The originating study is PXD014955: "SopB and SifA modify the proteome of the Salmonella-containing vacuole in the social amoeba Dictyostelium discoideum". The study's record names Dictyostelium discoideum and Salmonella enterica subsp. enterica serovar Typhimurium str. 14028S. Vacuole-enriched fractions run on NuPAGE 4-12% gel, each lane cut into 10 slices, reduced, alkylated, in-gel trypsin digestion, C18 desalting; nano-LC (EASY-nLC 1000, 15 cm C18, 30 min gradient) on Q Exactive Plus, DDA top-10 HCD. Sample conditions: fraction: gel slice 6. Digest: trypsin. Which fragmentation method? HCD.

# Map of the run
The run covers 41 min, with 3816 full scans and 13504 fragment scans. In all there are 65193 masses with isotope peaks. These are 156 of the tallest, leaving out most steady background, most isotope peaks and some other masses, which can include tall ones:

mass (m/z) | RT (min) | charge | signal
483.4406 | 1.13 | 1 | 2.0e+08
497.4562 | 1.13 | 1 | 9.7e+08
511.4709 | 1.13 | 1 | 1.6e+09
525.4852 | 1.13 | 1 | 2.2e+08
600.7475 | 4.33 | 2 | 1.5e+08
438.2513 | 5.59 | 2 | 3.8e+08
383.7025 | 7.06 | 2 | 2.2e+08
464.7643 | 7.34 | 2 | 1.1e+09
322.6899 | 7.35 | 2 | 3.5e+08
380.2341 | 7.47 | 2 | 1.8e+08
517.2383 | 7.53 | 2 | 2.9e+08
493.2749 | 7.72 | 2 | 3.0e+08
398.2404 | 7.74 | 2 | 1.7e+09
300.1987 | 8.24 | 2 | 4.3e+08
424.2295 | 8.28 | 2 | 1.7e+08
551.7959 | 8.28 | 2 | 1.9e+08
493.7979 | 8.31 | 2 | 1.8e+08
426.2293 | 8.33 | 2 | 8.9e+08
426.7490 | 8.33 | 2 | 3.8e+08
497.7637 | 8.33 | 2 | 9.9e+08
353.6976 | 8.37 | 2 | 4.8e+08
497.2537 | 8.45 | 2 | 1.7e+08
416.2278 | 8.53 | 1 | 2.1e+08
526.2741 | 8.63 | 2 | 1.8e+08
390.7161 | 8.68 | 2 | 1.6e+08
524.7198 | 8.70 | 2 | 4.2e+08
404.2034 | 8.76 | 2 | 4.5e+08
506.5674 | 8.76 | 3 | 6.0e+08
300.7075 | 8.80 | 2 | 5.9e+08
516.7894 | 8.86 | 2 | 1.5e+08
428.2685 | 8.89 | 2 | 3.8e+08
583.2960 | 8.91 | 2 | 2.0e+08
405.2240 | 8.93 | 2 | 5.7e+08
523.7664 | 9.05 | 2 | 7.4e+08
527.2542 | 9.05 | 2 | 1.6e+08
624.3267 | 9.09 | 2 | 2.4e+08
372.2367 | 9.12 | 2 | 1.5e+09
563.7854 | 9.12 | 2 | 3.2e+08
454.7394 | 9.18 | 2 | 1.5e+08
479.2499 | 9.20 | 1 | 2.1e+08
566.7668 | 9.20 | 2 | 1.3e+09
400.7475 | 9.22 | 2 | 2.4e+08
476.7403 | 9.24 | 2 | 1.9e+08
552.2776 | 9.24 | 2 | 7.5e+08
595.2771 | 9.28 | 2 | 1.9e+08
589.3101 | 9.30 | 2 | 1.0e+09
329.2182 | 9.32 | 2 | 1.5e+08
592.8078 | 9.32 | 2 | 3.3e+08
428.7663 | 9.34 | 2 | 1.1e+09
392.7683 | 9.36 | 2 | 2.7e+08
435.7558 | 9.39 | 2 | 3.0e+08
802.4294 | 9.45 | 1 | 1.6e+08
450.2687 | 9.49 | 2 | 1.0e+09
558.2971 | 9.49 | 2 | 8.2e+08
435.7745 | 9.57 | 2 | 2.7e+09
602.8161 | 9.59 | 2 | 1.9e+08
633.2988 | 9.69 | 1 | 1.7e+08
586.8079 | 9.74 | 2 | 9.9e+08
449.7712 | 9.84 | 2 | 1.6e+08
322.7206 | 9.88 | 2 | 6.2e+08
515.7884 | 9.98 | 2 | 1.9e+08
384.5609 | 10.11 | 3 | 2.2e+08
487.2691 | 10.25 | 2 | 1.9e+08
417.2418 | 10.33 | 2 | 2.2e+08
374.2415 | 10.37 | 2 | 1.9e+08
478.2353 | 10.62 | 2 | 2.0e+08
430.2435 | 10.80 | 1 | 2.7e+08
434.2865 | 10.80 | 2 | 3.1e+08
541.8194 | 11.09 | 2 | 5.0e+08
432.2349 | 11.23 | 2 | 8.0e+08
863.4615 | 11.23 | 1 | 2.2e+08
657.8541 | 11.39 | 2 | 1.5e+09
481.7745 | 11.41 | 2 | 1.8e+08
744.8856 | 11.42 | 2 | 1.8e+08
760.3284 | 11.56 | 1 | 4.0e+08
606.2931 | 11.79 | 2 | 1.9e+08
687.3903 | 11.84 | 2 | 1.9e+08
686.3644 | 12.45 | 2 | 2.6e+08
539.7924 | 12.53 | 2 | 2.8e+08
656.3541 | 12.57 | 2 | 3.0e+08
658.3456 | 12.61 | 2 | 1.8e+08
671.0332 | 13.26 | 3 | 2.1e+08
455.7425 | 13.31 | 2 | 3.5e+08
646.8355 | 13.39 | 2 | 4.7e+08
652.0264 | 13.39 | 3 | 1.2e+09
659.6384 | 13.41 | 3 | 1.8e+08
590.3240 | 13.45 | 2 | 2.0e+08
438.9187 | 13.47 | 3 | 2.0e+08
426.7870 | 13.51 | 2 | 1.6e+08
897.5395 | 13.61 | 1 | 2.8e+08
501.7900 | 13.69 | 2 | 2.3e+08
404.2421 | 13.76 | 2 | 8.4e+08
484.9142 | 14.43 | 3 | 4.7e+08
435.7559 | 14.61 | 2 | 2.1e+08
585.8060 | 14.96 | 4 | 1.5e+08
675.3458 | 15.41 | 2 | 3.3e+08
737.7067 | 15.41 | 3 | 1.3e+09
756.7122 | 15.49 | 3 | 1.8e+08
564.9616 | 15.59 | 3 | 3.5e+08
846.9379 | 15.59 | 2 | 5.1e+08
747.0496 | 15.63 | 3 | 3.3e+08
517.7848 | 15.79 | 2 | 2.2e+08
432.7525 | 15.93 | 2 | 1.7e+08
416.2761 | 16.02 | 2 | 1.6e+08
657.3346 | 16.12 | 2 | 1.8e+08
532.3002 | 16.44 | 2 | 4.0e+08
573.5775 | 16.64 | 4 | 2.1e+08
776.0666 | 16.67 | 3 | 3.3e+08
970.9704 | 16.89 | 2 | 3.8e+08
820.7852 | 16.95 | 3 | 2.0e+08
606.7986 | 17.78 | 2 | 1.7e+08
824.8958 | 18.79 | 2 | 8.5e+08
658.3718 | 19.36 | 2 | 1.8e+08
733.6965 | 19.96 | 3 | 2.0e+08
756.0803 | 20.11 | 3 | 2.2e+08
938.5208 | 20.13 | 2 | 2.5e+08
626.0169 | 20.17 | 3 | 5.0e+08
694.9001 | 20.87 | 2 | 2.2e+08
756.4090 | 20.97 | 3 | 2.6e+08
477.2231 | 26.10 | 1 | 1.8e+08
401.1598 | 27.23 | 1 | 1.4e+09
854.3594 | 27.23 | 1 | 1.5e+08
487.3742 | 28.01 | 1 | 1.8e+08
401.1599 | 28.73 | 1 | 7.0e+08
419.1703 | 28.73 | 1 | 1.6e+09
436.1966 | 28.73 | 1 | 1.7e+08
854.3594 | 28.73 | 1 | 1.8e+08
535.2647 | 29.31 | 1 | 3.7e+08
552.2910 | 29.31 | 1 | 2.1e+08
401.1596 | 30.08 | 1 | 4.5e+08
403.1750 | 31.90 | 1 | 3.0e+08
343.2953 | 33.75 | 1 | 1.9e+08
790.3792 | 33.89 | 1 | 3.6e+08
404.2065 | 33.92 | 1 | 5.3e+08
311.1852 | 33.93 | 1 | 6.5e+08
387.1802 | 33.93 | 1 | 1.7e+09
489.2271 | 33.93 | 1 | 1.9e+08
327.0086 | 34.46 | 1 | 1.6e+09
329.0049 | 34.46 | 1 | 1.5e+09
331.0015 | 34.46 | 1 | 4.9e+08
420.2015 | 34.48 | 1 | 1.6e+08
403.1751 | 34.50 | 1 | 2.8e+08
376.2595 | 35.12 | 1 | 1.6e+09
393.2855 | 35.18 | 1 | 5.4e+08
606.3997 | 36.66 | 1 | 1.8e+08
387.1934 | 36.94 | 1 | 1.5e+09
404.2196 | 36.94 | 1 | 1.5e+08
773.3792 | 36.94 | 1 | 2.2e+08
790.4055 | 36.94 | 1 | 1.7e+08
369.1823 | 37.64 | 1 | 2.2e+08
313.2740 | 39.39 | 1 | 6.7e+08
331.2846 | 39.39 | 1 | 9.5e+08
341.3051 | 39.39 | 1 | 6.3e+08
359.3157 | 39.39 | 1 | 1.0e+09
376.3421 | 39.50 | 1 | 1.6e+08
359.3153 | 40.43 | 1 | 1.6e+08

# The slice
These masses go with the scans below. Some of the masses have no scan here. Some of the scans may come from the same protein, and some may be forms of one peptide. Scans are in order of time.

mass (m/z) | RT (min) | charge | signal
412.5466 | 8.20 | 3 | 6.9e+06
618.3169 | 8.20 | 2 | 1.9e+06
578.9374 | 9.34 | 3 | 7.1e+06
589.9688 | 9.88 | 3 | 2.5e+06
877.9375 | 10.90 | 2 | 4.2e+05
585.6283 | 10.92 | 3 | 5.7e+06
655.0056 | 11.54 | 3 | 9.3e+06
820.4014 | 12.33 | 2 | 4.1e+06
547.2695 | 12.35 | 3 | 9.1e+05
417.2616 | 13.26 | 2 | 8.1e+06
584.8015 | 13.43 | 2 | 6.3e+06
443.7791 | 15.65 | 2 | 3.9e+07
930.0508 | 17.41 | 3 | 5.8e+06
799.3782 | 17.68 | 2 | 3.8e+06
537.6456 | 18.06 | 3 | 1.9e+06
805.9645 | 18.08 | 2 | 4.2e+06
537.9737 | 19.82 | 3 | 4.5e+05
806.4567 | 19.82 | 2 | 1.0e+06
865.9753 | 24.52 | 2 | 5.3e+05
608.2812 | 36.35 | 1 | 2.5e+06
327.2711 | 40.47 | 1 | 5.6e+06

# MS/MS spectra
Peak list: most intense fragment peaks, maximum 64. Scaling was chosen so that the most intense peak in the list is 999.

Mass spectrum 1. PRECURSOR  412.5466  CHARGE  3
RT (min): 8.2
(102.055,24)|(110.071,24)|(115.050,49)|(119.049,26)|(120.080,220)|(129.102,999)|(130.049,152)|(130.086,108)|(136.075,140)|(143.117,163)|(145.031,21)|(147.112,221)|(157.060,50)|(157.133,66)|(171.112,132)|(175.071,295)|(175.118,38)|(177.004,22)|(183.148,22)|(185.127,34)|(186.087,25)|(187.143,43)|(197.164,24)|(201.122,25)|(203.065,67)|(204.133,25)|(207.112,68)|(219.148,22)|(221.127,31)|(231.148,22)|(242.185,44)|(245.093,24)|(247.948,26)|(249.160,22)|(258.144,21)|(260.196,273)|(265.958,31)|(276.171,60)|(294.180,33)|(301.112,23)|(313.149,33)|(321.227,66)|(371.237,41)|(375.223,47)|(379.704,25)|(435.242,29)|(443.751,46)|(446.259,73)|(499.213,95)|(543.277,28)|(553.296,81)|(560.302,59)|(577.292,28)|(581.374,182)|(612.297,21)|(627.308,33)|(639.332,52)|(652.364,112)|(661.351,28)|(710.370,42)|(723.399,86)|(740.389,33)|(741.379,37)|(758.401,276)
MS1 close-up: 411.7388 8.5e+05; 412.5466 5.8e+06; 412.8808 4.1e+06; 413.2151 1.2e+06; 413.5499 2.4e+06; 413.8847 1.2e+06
Peptide: DSFKPTNADLK
Match probability: 99%
Interpreted peaks:
147.112 y1
260.196 y2
375.223 y3
446.259 y4
560.302 y5
661.351 y6
758.401 y7
379.704 y7(2+)
443.751 y8(2+)
203.065 b2
129.102 y1-H2O
130.086 y1-NH3
242.185 y2-H2O
543.277 y5-NH3
740.389 y7-H2O
741.379 y7-NH3
435.242 y8-NH3(2+)
175.071 a2
301.112 internal-NAD
313.149 internal-PTN
499.213 internal-PTNAD
612.297 internal-PTNADL
120.080 imm. F

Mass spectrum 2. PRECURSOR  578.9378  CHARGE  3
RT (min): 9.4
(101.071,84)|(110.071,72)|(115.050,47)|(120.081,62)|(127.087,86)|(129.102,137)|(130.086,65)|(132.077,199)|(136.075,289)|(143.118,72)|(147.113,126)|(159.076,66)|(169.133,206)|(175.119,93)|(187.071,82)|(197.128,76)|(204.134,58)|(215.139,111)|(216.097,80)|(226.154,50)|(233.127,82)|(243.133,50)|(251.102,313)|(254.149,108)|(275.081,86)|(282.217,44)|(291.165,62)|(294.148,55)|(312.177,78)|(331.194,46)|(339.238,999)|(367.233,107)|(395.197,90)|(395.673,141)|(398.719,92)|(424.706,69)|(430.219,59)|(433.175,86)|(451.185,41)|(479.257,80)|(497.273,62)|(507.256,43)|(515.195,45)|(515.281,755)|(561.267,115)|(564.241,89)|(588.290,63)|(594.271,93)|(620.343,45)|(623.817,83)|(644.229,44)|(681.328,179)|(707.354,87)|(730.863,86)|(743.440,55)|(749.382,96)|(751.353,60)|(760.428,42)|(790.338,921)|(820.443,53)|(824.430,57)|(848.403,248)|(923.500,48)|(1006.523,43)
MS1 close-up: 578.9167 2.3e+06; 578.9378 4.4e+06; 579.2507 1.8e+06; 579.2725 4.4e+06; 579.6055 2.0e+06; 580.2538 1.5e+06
Peptide: NC(+57.02)VDSTTHLISSESGK
Match probability: 90%
Interpreted peaks:
147.113 y1
204.134 y2
291.165 y3
594.271 y6
707.354 y7
820.443 y8
479.257 y9(2+)
623.817 y12(2+)
681.328 y13(2+)
730.863 y14(2+)
275.081 b2
129.102 y1-H2O
130.086 y1-NH3
110.071 imm. H

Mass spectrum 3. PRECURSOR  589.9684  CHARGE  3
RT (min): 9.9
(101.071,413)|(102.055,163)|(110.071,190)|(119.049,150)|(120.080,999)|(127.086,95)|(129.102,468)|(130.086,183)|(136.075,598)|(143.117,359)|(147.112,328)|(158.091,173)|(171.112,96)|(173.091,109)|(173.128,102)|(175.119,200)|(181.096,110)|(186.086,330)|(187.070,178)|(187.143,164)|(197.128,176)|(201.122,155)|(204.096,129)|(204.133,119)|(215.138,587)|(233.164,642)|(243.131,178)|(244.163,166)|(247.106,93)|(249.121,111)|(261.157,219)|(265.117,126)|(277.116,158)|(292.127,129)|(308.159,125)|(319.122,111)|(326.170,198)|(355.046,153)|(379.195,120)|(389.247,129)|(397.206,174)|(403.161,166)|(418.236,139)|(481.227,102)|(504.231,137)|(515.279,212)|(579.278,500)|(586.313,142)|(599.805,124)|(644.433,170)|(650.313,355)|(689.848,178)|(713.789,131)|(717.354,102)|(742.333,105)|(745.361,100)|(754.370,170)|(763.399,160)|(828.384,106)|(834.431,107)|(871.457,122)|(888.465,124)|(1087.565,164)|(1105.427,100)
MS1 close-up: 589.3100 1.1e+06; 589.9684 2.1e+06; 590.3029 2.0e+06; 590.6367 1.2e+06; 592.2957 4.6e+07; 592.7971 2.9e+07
Peptide: LFEYQAQQEELNKK
Match probability: 90%
Interpreted peaks:
147.112 y1
389.247 y3
888.465 y7
1087.565 y9
689.848 y11(2+)
754.370 y12(2+)
261.157 b2
129.102 y1-H2O
130.086 y1-NH3
871.457 y7-NH3
599.805 y10-NH3(2+)
745.361 y12-H2O(2+)
233.164 a2
101.071 imm. Q
102.055 imm. E
120.080 imm. F
136.075 imm. Y

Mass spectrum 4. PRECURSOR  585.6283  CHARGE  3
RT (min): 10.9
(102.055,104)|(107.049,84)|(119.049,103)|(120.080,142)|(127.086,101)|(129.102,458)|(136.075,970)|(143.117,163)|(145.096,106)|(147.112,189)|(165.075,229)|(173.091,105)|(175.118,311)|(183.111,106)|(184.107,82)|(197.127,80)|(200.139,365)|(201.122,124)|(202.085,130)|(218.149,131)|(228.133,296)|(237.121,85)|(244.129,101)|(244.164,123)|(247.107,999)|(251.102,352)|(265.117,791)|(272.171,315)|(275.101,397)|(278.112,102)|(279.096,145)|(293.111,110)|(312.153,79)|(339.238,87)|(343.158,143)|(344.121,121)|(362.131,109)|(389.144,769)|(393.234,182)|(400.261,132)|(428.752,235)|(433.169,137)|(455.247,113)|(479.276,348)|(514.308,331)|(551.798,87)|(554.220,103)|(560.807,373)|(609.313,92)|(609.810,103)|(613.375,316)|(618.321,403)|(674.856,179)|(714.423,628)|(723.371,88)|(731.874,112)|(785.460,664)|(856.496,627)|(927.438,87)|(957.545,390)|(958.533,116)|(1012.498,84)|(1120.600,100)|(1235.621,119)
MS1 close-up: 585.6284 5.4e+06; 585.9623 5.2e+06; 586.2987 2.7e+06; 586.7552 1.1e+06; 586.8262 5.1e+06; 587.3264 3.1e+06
Peptide: EYNLDYTAATVNKPR
Match probability: 99%
Interpreted peaks:
175.118 y1
272.171 y2
400.261 y3
514.308 y4
613.375 y5
714.423 y6
785.460 y7
393.234 y7(2+)
856.496 y8
428.752 y8(2+)
957.545 y9
479.276 y9(2+)
1120.600 y10
560.807 y10(2+)
618.321 y11(2+)
674.856 y12(2+)
293.111 b2
551.798 y10-H2O(2+)
609.313 y11-H2O(2+)
609.810 y11-NH3(2+)
723.371 y13-NH3(2+)
275.101 b2-H2O
389.144 b3-H2O
102.055 a1
265.117 a2
145.096 internal-TA-CO
173.091 internal-TA
183.111 internal-TV-H2O
200.139 internal-NL-CO
201.122 internal-TV
228.133 internal-NL
244.129 internal-TAA
251.102 internal-DY-CO
278.112 internal-YN
279.096 internal-DY
343.158 internal-NLD
136.075 imm. Y

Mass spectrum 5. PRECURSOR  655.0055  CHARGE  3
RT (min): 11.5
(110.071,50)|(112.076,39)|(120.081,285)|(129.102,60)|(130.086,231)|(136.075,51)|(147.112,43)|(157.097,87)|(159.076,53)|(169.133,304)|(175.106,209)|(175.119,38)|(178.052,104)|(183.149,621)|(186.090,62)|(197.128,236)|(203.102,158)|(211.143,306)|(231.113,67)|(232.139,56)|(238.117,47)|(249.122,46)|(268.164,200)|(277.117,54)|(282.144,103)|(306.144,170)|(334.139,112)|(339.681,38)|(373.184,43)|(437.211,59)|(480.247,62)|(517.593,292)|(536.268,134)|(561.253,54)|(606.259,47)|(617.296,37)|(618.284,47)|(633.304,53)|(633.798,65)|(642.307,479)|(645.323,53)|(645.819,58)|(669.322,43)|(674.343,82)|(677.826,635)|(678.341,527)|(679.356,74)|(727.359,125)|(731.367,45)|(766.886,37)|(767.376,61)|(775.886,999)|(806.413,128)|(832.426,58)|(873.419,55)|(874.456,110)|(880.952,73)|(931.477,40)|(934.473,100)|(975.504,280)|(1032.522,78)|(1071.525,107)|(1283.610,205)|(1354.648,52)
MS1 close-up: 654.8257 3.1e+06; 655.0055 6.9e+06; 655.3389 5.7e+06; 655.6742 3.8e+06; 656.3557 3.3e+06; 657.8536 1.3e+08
Peptide: TTPLPVAPDHQQPTTFGR
Match probability: 99%
Interpreted peaks:
175.119 y1
232.139 y2
339.681 y6(2+)
806.413 y7
934.473 y8
1071.525 y9
536.268 y9(2+)
1283.610 y11
642.307 y11(2+)
1354.648 y12
677.826 y12(2+)
727.359 y13(2+)
775.886 y14(2+)
832.426 y15(2+)
880.952 y16(2+)
931.477 y17(2+)
203.102 b2
633.304 y11-H2O(2+)
633.798 y11-NH3(2+)
766.886 y14-H2O(2+)
767.376 y14-NH3(2+)
282.144 b3-H2O
874.456 b9-H2O
175.106 a2
169.133 internal-PV-CO
183.149 internal-PL-CO
197.128 internal-PV
211.143 internal-PL
231.113 internal-TF-H2O
249.122 internal-TF
268.164 internal-PVA
306.144 internal-TFG
480.247 internal-PVAPD
606.259 internal-PDHQQ
110.071 imm. H
120.081 imm. F

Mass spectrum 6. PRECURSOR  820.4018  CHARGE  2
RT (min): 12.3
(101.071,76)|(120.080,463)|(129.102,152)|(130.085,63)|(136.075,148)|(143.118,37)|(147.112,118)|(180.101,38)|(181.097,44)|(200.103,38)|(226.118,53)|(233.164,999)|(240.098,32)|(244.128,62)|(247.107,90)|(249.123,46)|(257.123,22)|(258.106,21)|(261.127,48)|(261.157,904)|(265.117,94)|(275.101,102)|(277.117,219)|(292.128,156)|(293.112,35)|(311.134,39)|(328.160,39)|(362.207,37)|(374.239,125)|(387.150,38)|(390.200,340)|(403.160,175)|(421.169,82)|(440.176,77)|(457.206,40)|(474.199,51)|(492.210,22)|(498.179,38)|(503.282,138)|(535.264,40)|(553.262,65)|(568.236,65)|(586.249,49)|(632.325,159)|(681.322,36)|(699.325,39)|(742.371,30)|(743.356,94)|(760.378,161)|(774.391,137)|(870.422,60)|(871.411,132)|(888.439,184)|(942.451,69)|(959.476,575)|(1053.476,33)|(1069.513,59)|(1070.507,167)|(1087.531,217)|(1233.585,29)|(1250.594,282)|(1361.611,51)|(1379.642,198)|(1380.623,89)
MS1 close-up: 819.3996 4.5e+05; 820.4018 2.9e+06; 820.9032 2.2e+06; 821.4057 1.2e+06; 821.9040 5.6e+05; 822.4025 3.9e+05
Compared with scan 3, the neutral mass is about 128.09 Da lighter. Shared peaks include scan 3's b2 and y1. Shifted by that mass: that scan's y7 to 760.378 (y6 here), y9 to 959.476 (y8 here).
Peptide: LFEYQAQQEELNK
Match probability: 99%
Interpreted peaks:
147.112 y1
374.239 y3
503.282 y4
632.325 y5
760.378 y6
888.439 y7
959.476 y8
1087.531 y9
1250.594 y10
261.157 b2
390.200 b3
553.262 b4
681.322 b5
1379.642 b11
129.102 y1-H2O
130.085 y1-NH3
244.128 y2-NH3
742.371 y6-H2O
743.356 y6-NH3
870.422 y7-H2O
871.411 y7-NH3
942.451 y8-NH3
1069.513 y9-H2O
1070.507 y9-NH3
233.164 a2
362.207 a3
200.103 internal-QA
240.098 internal-QE-H2O
249.123 internal-FE-CO
257.123 internal-QQ
258.106 internal-QE
265.117 internal-EY-CO
275.101 internal-EY-H2O
277.117 internal-FE
292.128 internal-YQ
293.112 internal-EY
328.160 internal-QAQ
387.150 internal-QEE
403.160 internal-EYQ-H2O
421.169 internal-EYQ
457.206 internal-AQQE
492.210 internal-EYQA
568.236 internal-FEYQ
101.071 imm. Q
120.080 imm. F
136.075 imm. Y

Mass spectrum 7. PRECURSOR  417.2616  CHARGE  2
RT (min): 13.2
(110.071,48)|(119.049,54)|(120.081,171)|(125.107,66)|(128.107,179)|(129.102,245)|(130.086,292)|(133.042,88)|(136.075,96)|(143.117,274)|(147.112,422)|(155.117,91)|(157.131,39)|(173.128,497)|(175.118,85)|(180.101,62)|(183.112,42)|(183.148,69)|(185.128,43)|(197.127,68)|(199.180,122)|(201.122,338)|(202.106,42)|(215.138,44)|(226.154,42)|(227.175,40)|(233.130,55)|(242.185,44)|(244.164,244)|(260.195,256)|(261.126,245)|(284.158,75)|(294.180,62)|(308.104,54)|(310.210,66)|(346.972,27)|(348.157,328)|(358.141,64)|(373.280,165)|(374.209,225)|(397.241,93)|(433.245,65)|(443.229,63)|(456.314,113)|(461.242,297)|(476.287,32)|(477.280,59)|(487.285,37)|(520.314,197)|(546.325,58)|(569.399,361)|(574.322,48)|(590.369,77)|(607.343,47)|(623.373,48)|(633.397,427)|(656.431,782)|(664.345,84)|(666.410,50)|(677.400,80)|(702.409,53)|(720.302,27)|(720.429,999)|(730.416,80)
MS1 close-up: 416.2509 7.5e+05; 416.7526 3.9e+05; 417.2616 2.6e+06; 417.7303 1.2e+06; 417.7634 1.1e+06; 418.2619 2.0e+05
Peptide: LSLM(+15.99)IIK
Match probability: 98%
Interpreted peaks:
147.112 y1
260.195 y2
373.280 y3
520.314 y4
633.397 y5
720.429 y6
201.122 b2
461.242 b4
574.322 b5
129.102 y1-H2O
130.086 y1-NH3
242.185 y2-H2O
456.314 y4-CH4SO
569.399 y5-CH4SO
656.431 y6-CH4SO
183.112 b2-H2O
397.241 b4-CH4SO
443.229 b4-H2O
173.128 a2
433.245 a4
546.325 a5
199.180 internal-II-CO
227.175 internal-II
233.130 internal-LM(+15.99)-CO
261.126 internal-LM(+15.99)
348.157 internal-SLM(+15.99)
374.209 internal-LM(+15.99)I

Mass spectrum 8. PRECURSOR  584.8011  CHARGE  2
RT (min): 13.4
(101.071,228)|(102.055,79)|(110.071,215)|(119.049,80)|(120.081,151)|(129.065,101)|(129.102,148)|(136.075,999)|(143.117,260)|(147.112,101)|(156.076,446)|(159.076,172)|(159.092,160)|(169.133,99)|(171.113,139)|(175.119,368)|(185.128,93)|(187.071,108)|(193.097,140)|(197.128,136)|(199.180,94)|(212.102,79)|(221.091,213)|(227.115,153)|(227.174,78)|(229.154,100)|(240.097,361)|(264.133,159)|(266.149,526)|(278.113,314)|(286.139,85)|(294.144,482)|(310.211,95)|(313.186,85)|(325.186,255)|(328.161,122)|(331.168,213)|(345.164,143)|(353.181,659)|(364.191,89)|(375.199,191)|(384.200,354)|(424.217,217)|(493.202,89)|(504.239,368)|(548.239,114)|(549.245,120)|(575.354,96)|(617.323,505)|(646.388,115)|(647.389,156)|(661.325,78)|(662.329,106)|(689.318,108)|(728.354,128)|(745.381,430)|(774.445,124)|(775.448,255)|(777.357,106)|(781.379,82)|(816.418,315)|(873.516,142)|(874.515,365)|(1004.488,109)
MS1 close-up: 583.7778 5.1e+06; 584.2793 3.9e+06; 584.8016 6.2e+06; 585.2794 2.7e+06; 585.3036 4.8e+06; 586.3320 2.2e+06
Peptide: (-17.03)-QQLAQIEAER
Match probability: 99%
Interpreted peaks:
175.119 y1
375.199 y3
504.239 y4
617.323 y5
745.381 y6
816.418 y7
240.097 b2
353.181 b3
424.217 b4
728.354 y6-NH3
364.191 y6-H2O(2+)
212.102 a2
325.186 a3
313.186 internal-QLA
101.071 imm. Q
102.055 imm. E

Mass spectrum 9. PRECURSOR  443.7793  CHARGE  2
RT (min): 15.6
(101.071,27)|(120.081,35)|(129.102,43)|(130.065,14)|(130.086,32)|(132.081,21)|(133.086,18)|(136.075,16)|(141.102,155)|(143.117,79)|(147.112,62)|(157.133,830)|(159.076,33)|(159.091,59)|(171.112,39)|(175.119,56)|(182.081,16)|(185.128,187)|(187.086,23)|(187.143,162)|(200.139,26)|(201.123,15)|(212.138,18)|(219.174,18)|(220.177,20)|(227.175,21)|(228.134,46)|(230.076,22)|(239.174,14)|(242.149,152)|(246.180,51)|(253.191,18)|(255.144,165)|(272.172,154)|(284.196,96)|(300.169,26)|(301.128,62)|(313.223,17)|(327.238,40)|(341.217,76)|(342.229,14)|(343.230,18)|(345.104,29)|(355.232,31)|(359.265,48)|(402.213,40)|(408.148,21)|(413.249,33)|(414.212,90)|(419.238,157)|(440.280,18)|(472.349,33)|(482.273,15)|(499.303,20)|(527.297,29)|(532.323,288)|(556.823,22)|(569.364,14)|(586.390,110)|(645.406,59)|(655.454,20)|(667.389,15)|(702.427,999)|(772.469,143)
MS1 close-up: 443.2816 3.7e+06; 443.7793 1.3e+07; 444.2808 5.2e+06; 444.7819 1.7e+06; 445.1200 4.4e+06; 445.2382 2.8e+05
Peptide: AIGLLFPR
Match probability: 99%
Interpreted peaks:
175.119 y1
272.172 y2
419.238 y3
532.323 y4
645.406 y5
702.427 y6
185.128 b2
242.149 b3
355.232 b4
255.144 y2-NH3
402.213 y3-NH3
157.133 a2
327.238 a4
143.117 internal-IG-CO
171.112 internal-IG
227.175 internal-LL
284.196 internal-IGL
120.081 imm. F

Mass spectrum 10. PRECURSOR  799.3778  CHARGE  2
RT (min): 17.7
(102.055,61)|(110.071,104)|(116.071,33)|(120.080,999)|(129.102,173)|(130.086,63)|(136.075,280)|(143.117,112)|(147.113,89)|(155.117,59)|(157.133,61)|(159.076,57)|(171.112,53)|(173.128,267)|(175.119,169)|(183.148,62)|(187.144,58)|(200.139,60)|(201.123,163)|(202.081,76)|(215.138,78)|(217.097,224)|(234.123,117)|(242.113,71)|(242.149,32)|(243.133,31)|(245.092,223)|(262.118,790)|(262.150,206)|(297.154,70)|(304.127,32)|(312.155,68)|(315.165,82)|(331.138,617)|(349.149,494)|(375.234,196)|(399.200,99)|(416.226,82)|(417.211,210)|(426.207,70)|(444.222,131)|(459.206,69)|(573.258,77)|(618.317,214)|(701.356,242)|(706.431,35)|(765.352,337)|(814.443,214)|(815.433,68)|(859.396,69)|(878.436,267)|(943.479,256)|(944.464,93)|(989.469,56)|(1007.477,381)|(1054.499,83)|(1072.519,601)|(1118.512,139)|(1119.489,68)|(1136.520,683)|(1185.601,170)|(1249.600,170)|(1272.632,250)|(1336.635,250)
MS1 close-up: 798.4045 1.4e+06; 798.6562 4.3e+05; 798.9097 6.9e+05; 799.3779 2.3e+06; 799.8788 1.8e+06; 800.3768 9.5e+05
Peptide: FNSIEEIM(+15.99)NELSR
Match probability: 99%
Interpreted peaks:
175.119 y1
262.150 y2
375.234 y3
618.317 y5
765.352 y6
878.436 y7
1007.477 y8
1136.520 y9
1249.600 y10
262.118 b2
349.149 b3
701.356 y6-CH4SO
814.443 y7-CH4SO
943.479 y8-CH4SO
989.469 y8-H2O
1072.519 y9-CH4SO
1118.512 y9-H2O
1119.489 y9-NH3
1185.601 y10-CH4SO
1272.632 y11-CH4SO
245.092 b2-NH3
331.138 b3-H2O
444.222 b4-H2O
234.123 a2
173.128 internal-SI-CO
201.123 internal-SI
202.081 internal-NS
215.138 internal-IE-CO
243.133 internal-IE
297.154 internal-NSI-H2O
315.165 internal-NSI
459.206 internal-SIEE
102.055 imm. E
120.080 imm. F

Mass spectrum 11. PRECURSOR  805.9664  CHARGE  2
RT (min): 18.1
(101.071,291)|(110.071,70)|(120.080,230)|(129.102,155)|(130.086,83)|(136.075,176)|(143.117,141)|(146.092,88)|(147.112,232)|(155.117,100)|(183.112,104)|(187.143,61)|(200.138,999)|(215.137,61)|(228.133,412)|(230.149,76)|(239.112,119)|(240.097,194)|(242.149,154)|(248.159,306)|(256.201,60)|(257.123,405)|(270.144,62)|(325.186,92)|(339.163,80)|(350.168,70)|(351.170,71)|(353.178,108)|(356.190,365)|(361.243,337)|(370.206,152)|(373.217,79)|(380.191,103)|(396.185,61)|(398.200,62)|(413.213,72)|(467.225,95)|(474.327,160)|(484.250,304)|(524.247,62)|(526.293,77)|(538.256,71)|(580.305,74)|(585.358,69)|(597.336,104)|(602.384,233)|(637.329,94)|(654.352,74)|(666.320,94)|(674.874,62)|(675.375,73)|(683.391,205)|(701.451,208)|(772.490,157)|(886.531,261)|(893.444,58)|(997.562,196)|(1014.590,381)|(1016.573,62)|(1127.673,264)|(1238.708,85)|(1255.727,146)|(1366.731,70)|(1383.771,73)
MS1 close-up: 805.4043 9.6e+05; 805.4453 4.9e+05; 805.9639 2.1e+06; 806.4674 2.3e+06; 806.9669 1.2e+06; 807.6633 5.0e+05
Peptide: NIQQIQNAVQILTK
Match probability: 99%
Interpreted peaks:
147.112 y1
248.159 y2
361.243 y3
474.327 y4
602.384 y5
701.451 y6
772.490 y7
886.531 y8
1014.590 y9
1127.673 y10
1255.727 y11
228.133 b2
356.190 b3
484.250 b4
597.336 b5
129.102 y1-H2O
130.086 y1-NH3
230.149 y2-H2O
585.358 y5-NH3
997.562 y9-NH3
1238.708 y11-NH3
683.391 y12-H2O(2+)
339.163 b3-NH3
467.225 b4-NH3
580.305 b5-NH3
893.444 b8-NH3
200.138 a2
187.143 internal-LT-CO
215.137 internal-LT
242.149 internal-IQ
257.123 internal-QQ
370.206 internal-IQQ
413.213 internal-QNAV
101.071 imm. Q

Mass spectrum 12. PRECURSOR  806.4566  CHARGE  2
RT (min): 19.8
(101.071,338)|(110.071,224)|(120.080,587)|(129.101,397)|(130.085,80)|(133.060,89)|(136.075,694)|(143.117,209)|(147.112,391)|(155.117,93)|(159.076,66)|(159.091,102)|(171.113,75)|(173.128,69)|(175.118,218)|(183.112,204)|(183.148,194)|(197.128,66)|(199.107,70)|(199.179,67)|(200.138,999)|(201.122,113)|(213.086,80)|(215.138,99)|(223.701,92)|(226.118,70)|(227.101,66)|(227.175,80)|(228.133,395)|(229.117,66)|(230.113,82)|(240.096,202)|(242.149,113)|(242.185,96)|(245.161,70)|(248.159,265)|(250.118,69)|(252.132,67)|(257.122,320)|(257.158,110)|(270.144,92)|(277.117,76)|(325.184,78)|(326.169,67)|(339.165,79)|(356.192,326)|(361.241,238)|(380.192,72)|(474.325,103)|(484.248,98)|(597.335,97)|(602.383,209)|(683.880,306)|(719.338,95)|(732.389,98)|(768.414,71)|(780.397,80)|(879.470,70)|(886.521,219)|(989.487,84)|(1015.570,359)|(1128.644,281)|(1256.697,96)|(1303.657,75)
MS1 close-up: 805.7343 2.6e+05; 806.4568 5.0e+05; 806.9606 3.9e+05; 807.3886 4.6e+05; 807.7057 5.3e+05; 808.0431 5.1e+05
Relative to scan 11, the neutral mass is about 0.98 Da heavier. Recurring here: that scan's b4, b5, y1, y2, y3, y4, y5 and y8. Shifted by that mass: that scan's y9 to 1015.570, y10 to 1128.644, y11 to 1256.697.
Peptide: NIQQIQ(+0.98)NAVQILTK
Match probability: 98%
Interpreted peaks:
147.112 y1
248.159 y2
361.241 y3
474.325 y4
602.383 y5
886.521 y8
1015.570 y9
1128.644 y10
1256.697 y11
228.133 b2
356.192 b3
484.248 b4
597.335 b5
129.101 y1-H2O
130.085 y1-NH3
683.880 y12-H2O(2+)
339.165 b3-NH3
200.138 a2
143.117 internal-AV-CO
171.113 internal-AV
197.128 internal-LT-H2O
199.179 internal-IL-CO
215.138 internal-LT
227.175 internal-IL
242.149 internal-IQ
257.122 internal-QQ
101.071 imm. Q

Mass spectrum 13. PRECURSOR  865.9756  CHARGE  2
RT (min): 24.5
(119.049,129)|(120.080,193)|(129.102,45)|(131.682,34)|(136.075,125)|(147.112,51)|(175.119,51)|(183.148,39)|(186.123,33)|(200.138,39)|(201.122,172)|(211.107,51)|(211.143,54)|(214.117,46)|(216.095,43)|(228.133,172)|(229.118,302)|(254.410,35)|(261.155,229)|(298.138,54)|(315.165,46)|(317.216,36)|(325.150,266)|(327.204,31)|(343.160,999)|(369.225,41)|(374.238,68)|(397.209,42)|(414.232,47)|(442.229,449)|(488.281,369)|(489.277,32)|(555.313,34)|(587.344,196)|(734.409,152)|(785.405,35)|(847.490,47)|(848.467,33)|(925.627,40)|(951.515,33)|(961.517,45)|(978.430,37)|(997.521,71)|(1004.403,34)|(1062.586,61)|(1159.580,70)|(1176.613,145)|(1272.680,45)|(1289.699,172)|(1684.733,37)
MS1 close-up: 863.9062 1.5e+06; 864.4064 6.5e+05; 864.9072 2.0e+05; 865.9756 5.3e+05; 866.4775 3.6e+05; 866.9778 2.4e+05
Peptide: (+27.99)-SLNVLNTNLFVNLNK
Match probability: 80%
Alternatives: S(+27.99)LNVLNTNLFVNLNK, 10%
The peaks do not settle the modification site.
Interpreted peaks (best match):
147.112 y1
261.155 y2
374.238 y3
488.281 y4
587.344 y5
734.409 y6
847.490 y7
1062.586 y9
1289.699 y11
229.118 b2
343.160 b3
442.229 b4
555.313 b5
997.521 b9
129.102 y1-H2O
1272.680 y11-NH3
211.107 b2-H2O
325.150 b3-H2O
201.122 a2
315.165 a3
414.232 a4
186.123 internal-NV-CO
200.138 internal-LN-CO
214.117 internal-NV
216.095 internal-NT
228.133 internal-LN
327.204 internal-LNV
120.080 imm. F

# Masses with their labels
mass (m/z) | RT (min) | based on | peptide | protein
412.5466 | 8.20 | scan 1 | DSFKPTNADLK | Enoyl-CoA hydratase/isomerase domain-containing protein (Q54JY1)
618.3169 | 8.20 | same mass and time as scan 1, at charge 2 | DSFKPTNADLK | Enoyl-CoA hydratase/isomerase domain-containing protein (Q54JY1)
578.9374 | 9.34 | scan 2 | NC(+57.02)VDSTTHLISSESGK | syn7A
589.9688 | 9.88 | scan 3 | LFEYQAQQEELNKK | Enoyl-CoA hydratase/isomerase domain-containing protein (Q54JY1)
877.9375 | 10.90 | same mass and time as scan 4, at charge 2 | EYNLDYTAATVNKPR | Enoyl-CoA hydratase/isomerase domain-containing protein (Q54JY1)
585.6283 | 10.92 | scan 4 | EYNLDYTAATVNKPR | Enoyl-CoA hydratase/isomerase domain-containing protein (Q54JY1)
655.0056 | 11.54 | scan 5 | TTPLPVAPDHQQPTTFGR | syn7A
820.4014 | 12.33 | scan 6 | LFEYQAQQEELNK | Enoyl-CoA hydratase/isomerase domain-containing protein (Q54JY1)
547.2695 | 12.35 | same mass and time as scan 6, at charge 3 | LFEYQAQQEELNK | Enoyl-CoA hydratase/isomerase domain-containing protein (Q54JY1)
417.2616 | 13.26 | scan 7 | LSLM(+15.99)IIK | Enoyl-CoA hydratase/isomerase domain-containing protein (Q54JY1)
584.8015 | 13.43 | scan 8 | (-17.03)-QQLAQIEAER | syn7A
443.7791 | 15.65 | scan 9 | AIGLLFPR | Enoyl-CoA hydratase/isomerase domain-containing protein (Q54JY1)
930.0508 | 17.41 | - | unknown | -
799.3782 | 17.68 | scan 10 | FNSIEEIM(+15.99)NELSR | Enoyl-CoA hydratase/isomerase domain-containing protein (Q54JY1)
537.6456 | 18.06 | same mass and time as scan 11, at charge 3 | NIQQIQNAVQILTK | syn7A
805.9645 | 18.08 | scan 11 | NIQQIQNAVQILTK | syn7A
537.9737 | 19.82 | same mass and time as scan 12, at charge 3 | NIQQIQ(+0.98)NAVQILTK | syn7A
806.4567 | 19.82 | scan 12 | NIQQIQ(+0.98)NAVQILTK | syn7A
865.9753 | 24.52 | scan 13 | (+27.99)-SLNVLNTNLFVNLNK (site uncertain) | Enoyl-CoA hydratase/isomerase domain-containing protein (Q54JY1)
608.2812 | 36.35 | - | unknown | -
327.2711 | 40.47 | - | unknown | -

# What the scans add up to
- Scans 1, 3, 4, 6, 7, 9, 10 and 13: 8 peptides of Enoyl-CoA hydratase/isomerase domain-containing protein (DDB_G0287741, Q54JY1). These scans cover residues 39-49, 51-64, 86-100, 111-117, 138-145, 151-165 and 304-316 of its 427 residues.
- Scans 2, 5, 8, 11 and 12: 4 peptides of Syntaxin-7A (syn7A, Q54JY7). These scans cover residues 94-107, 127-142, 189-206 and 246-255 of its 356 residues.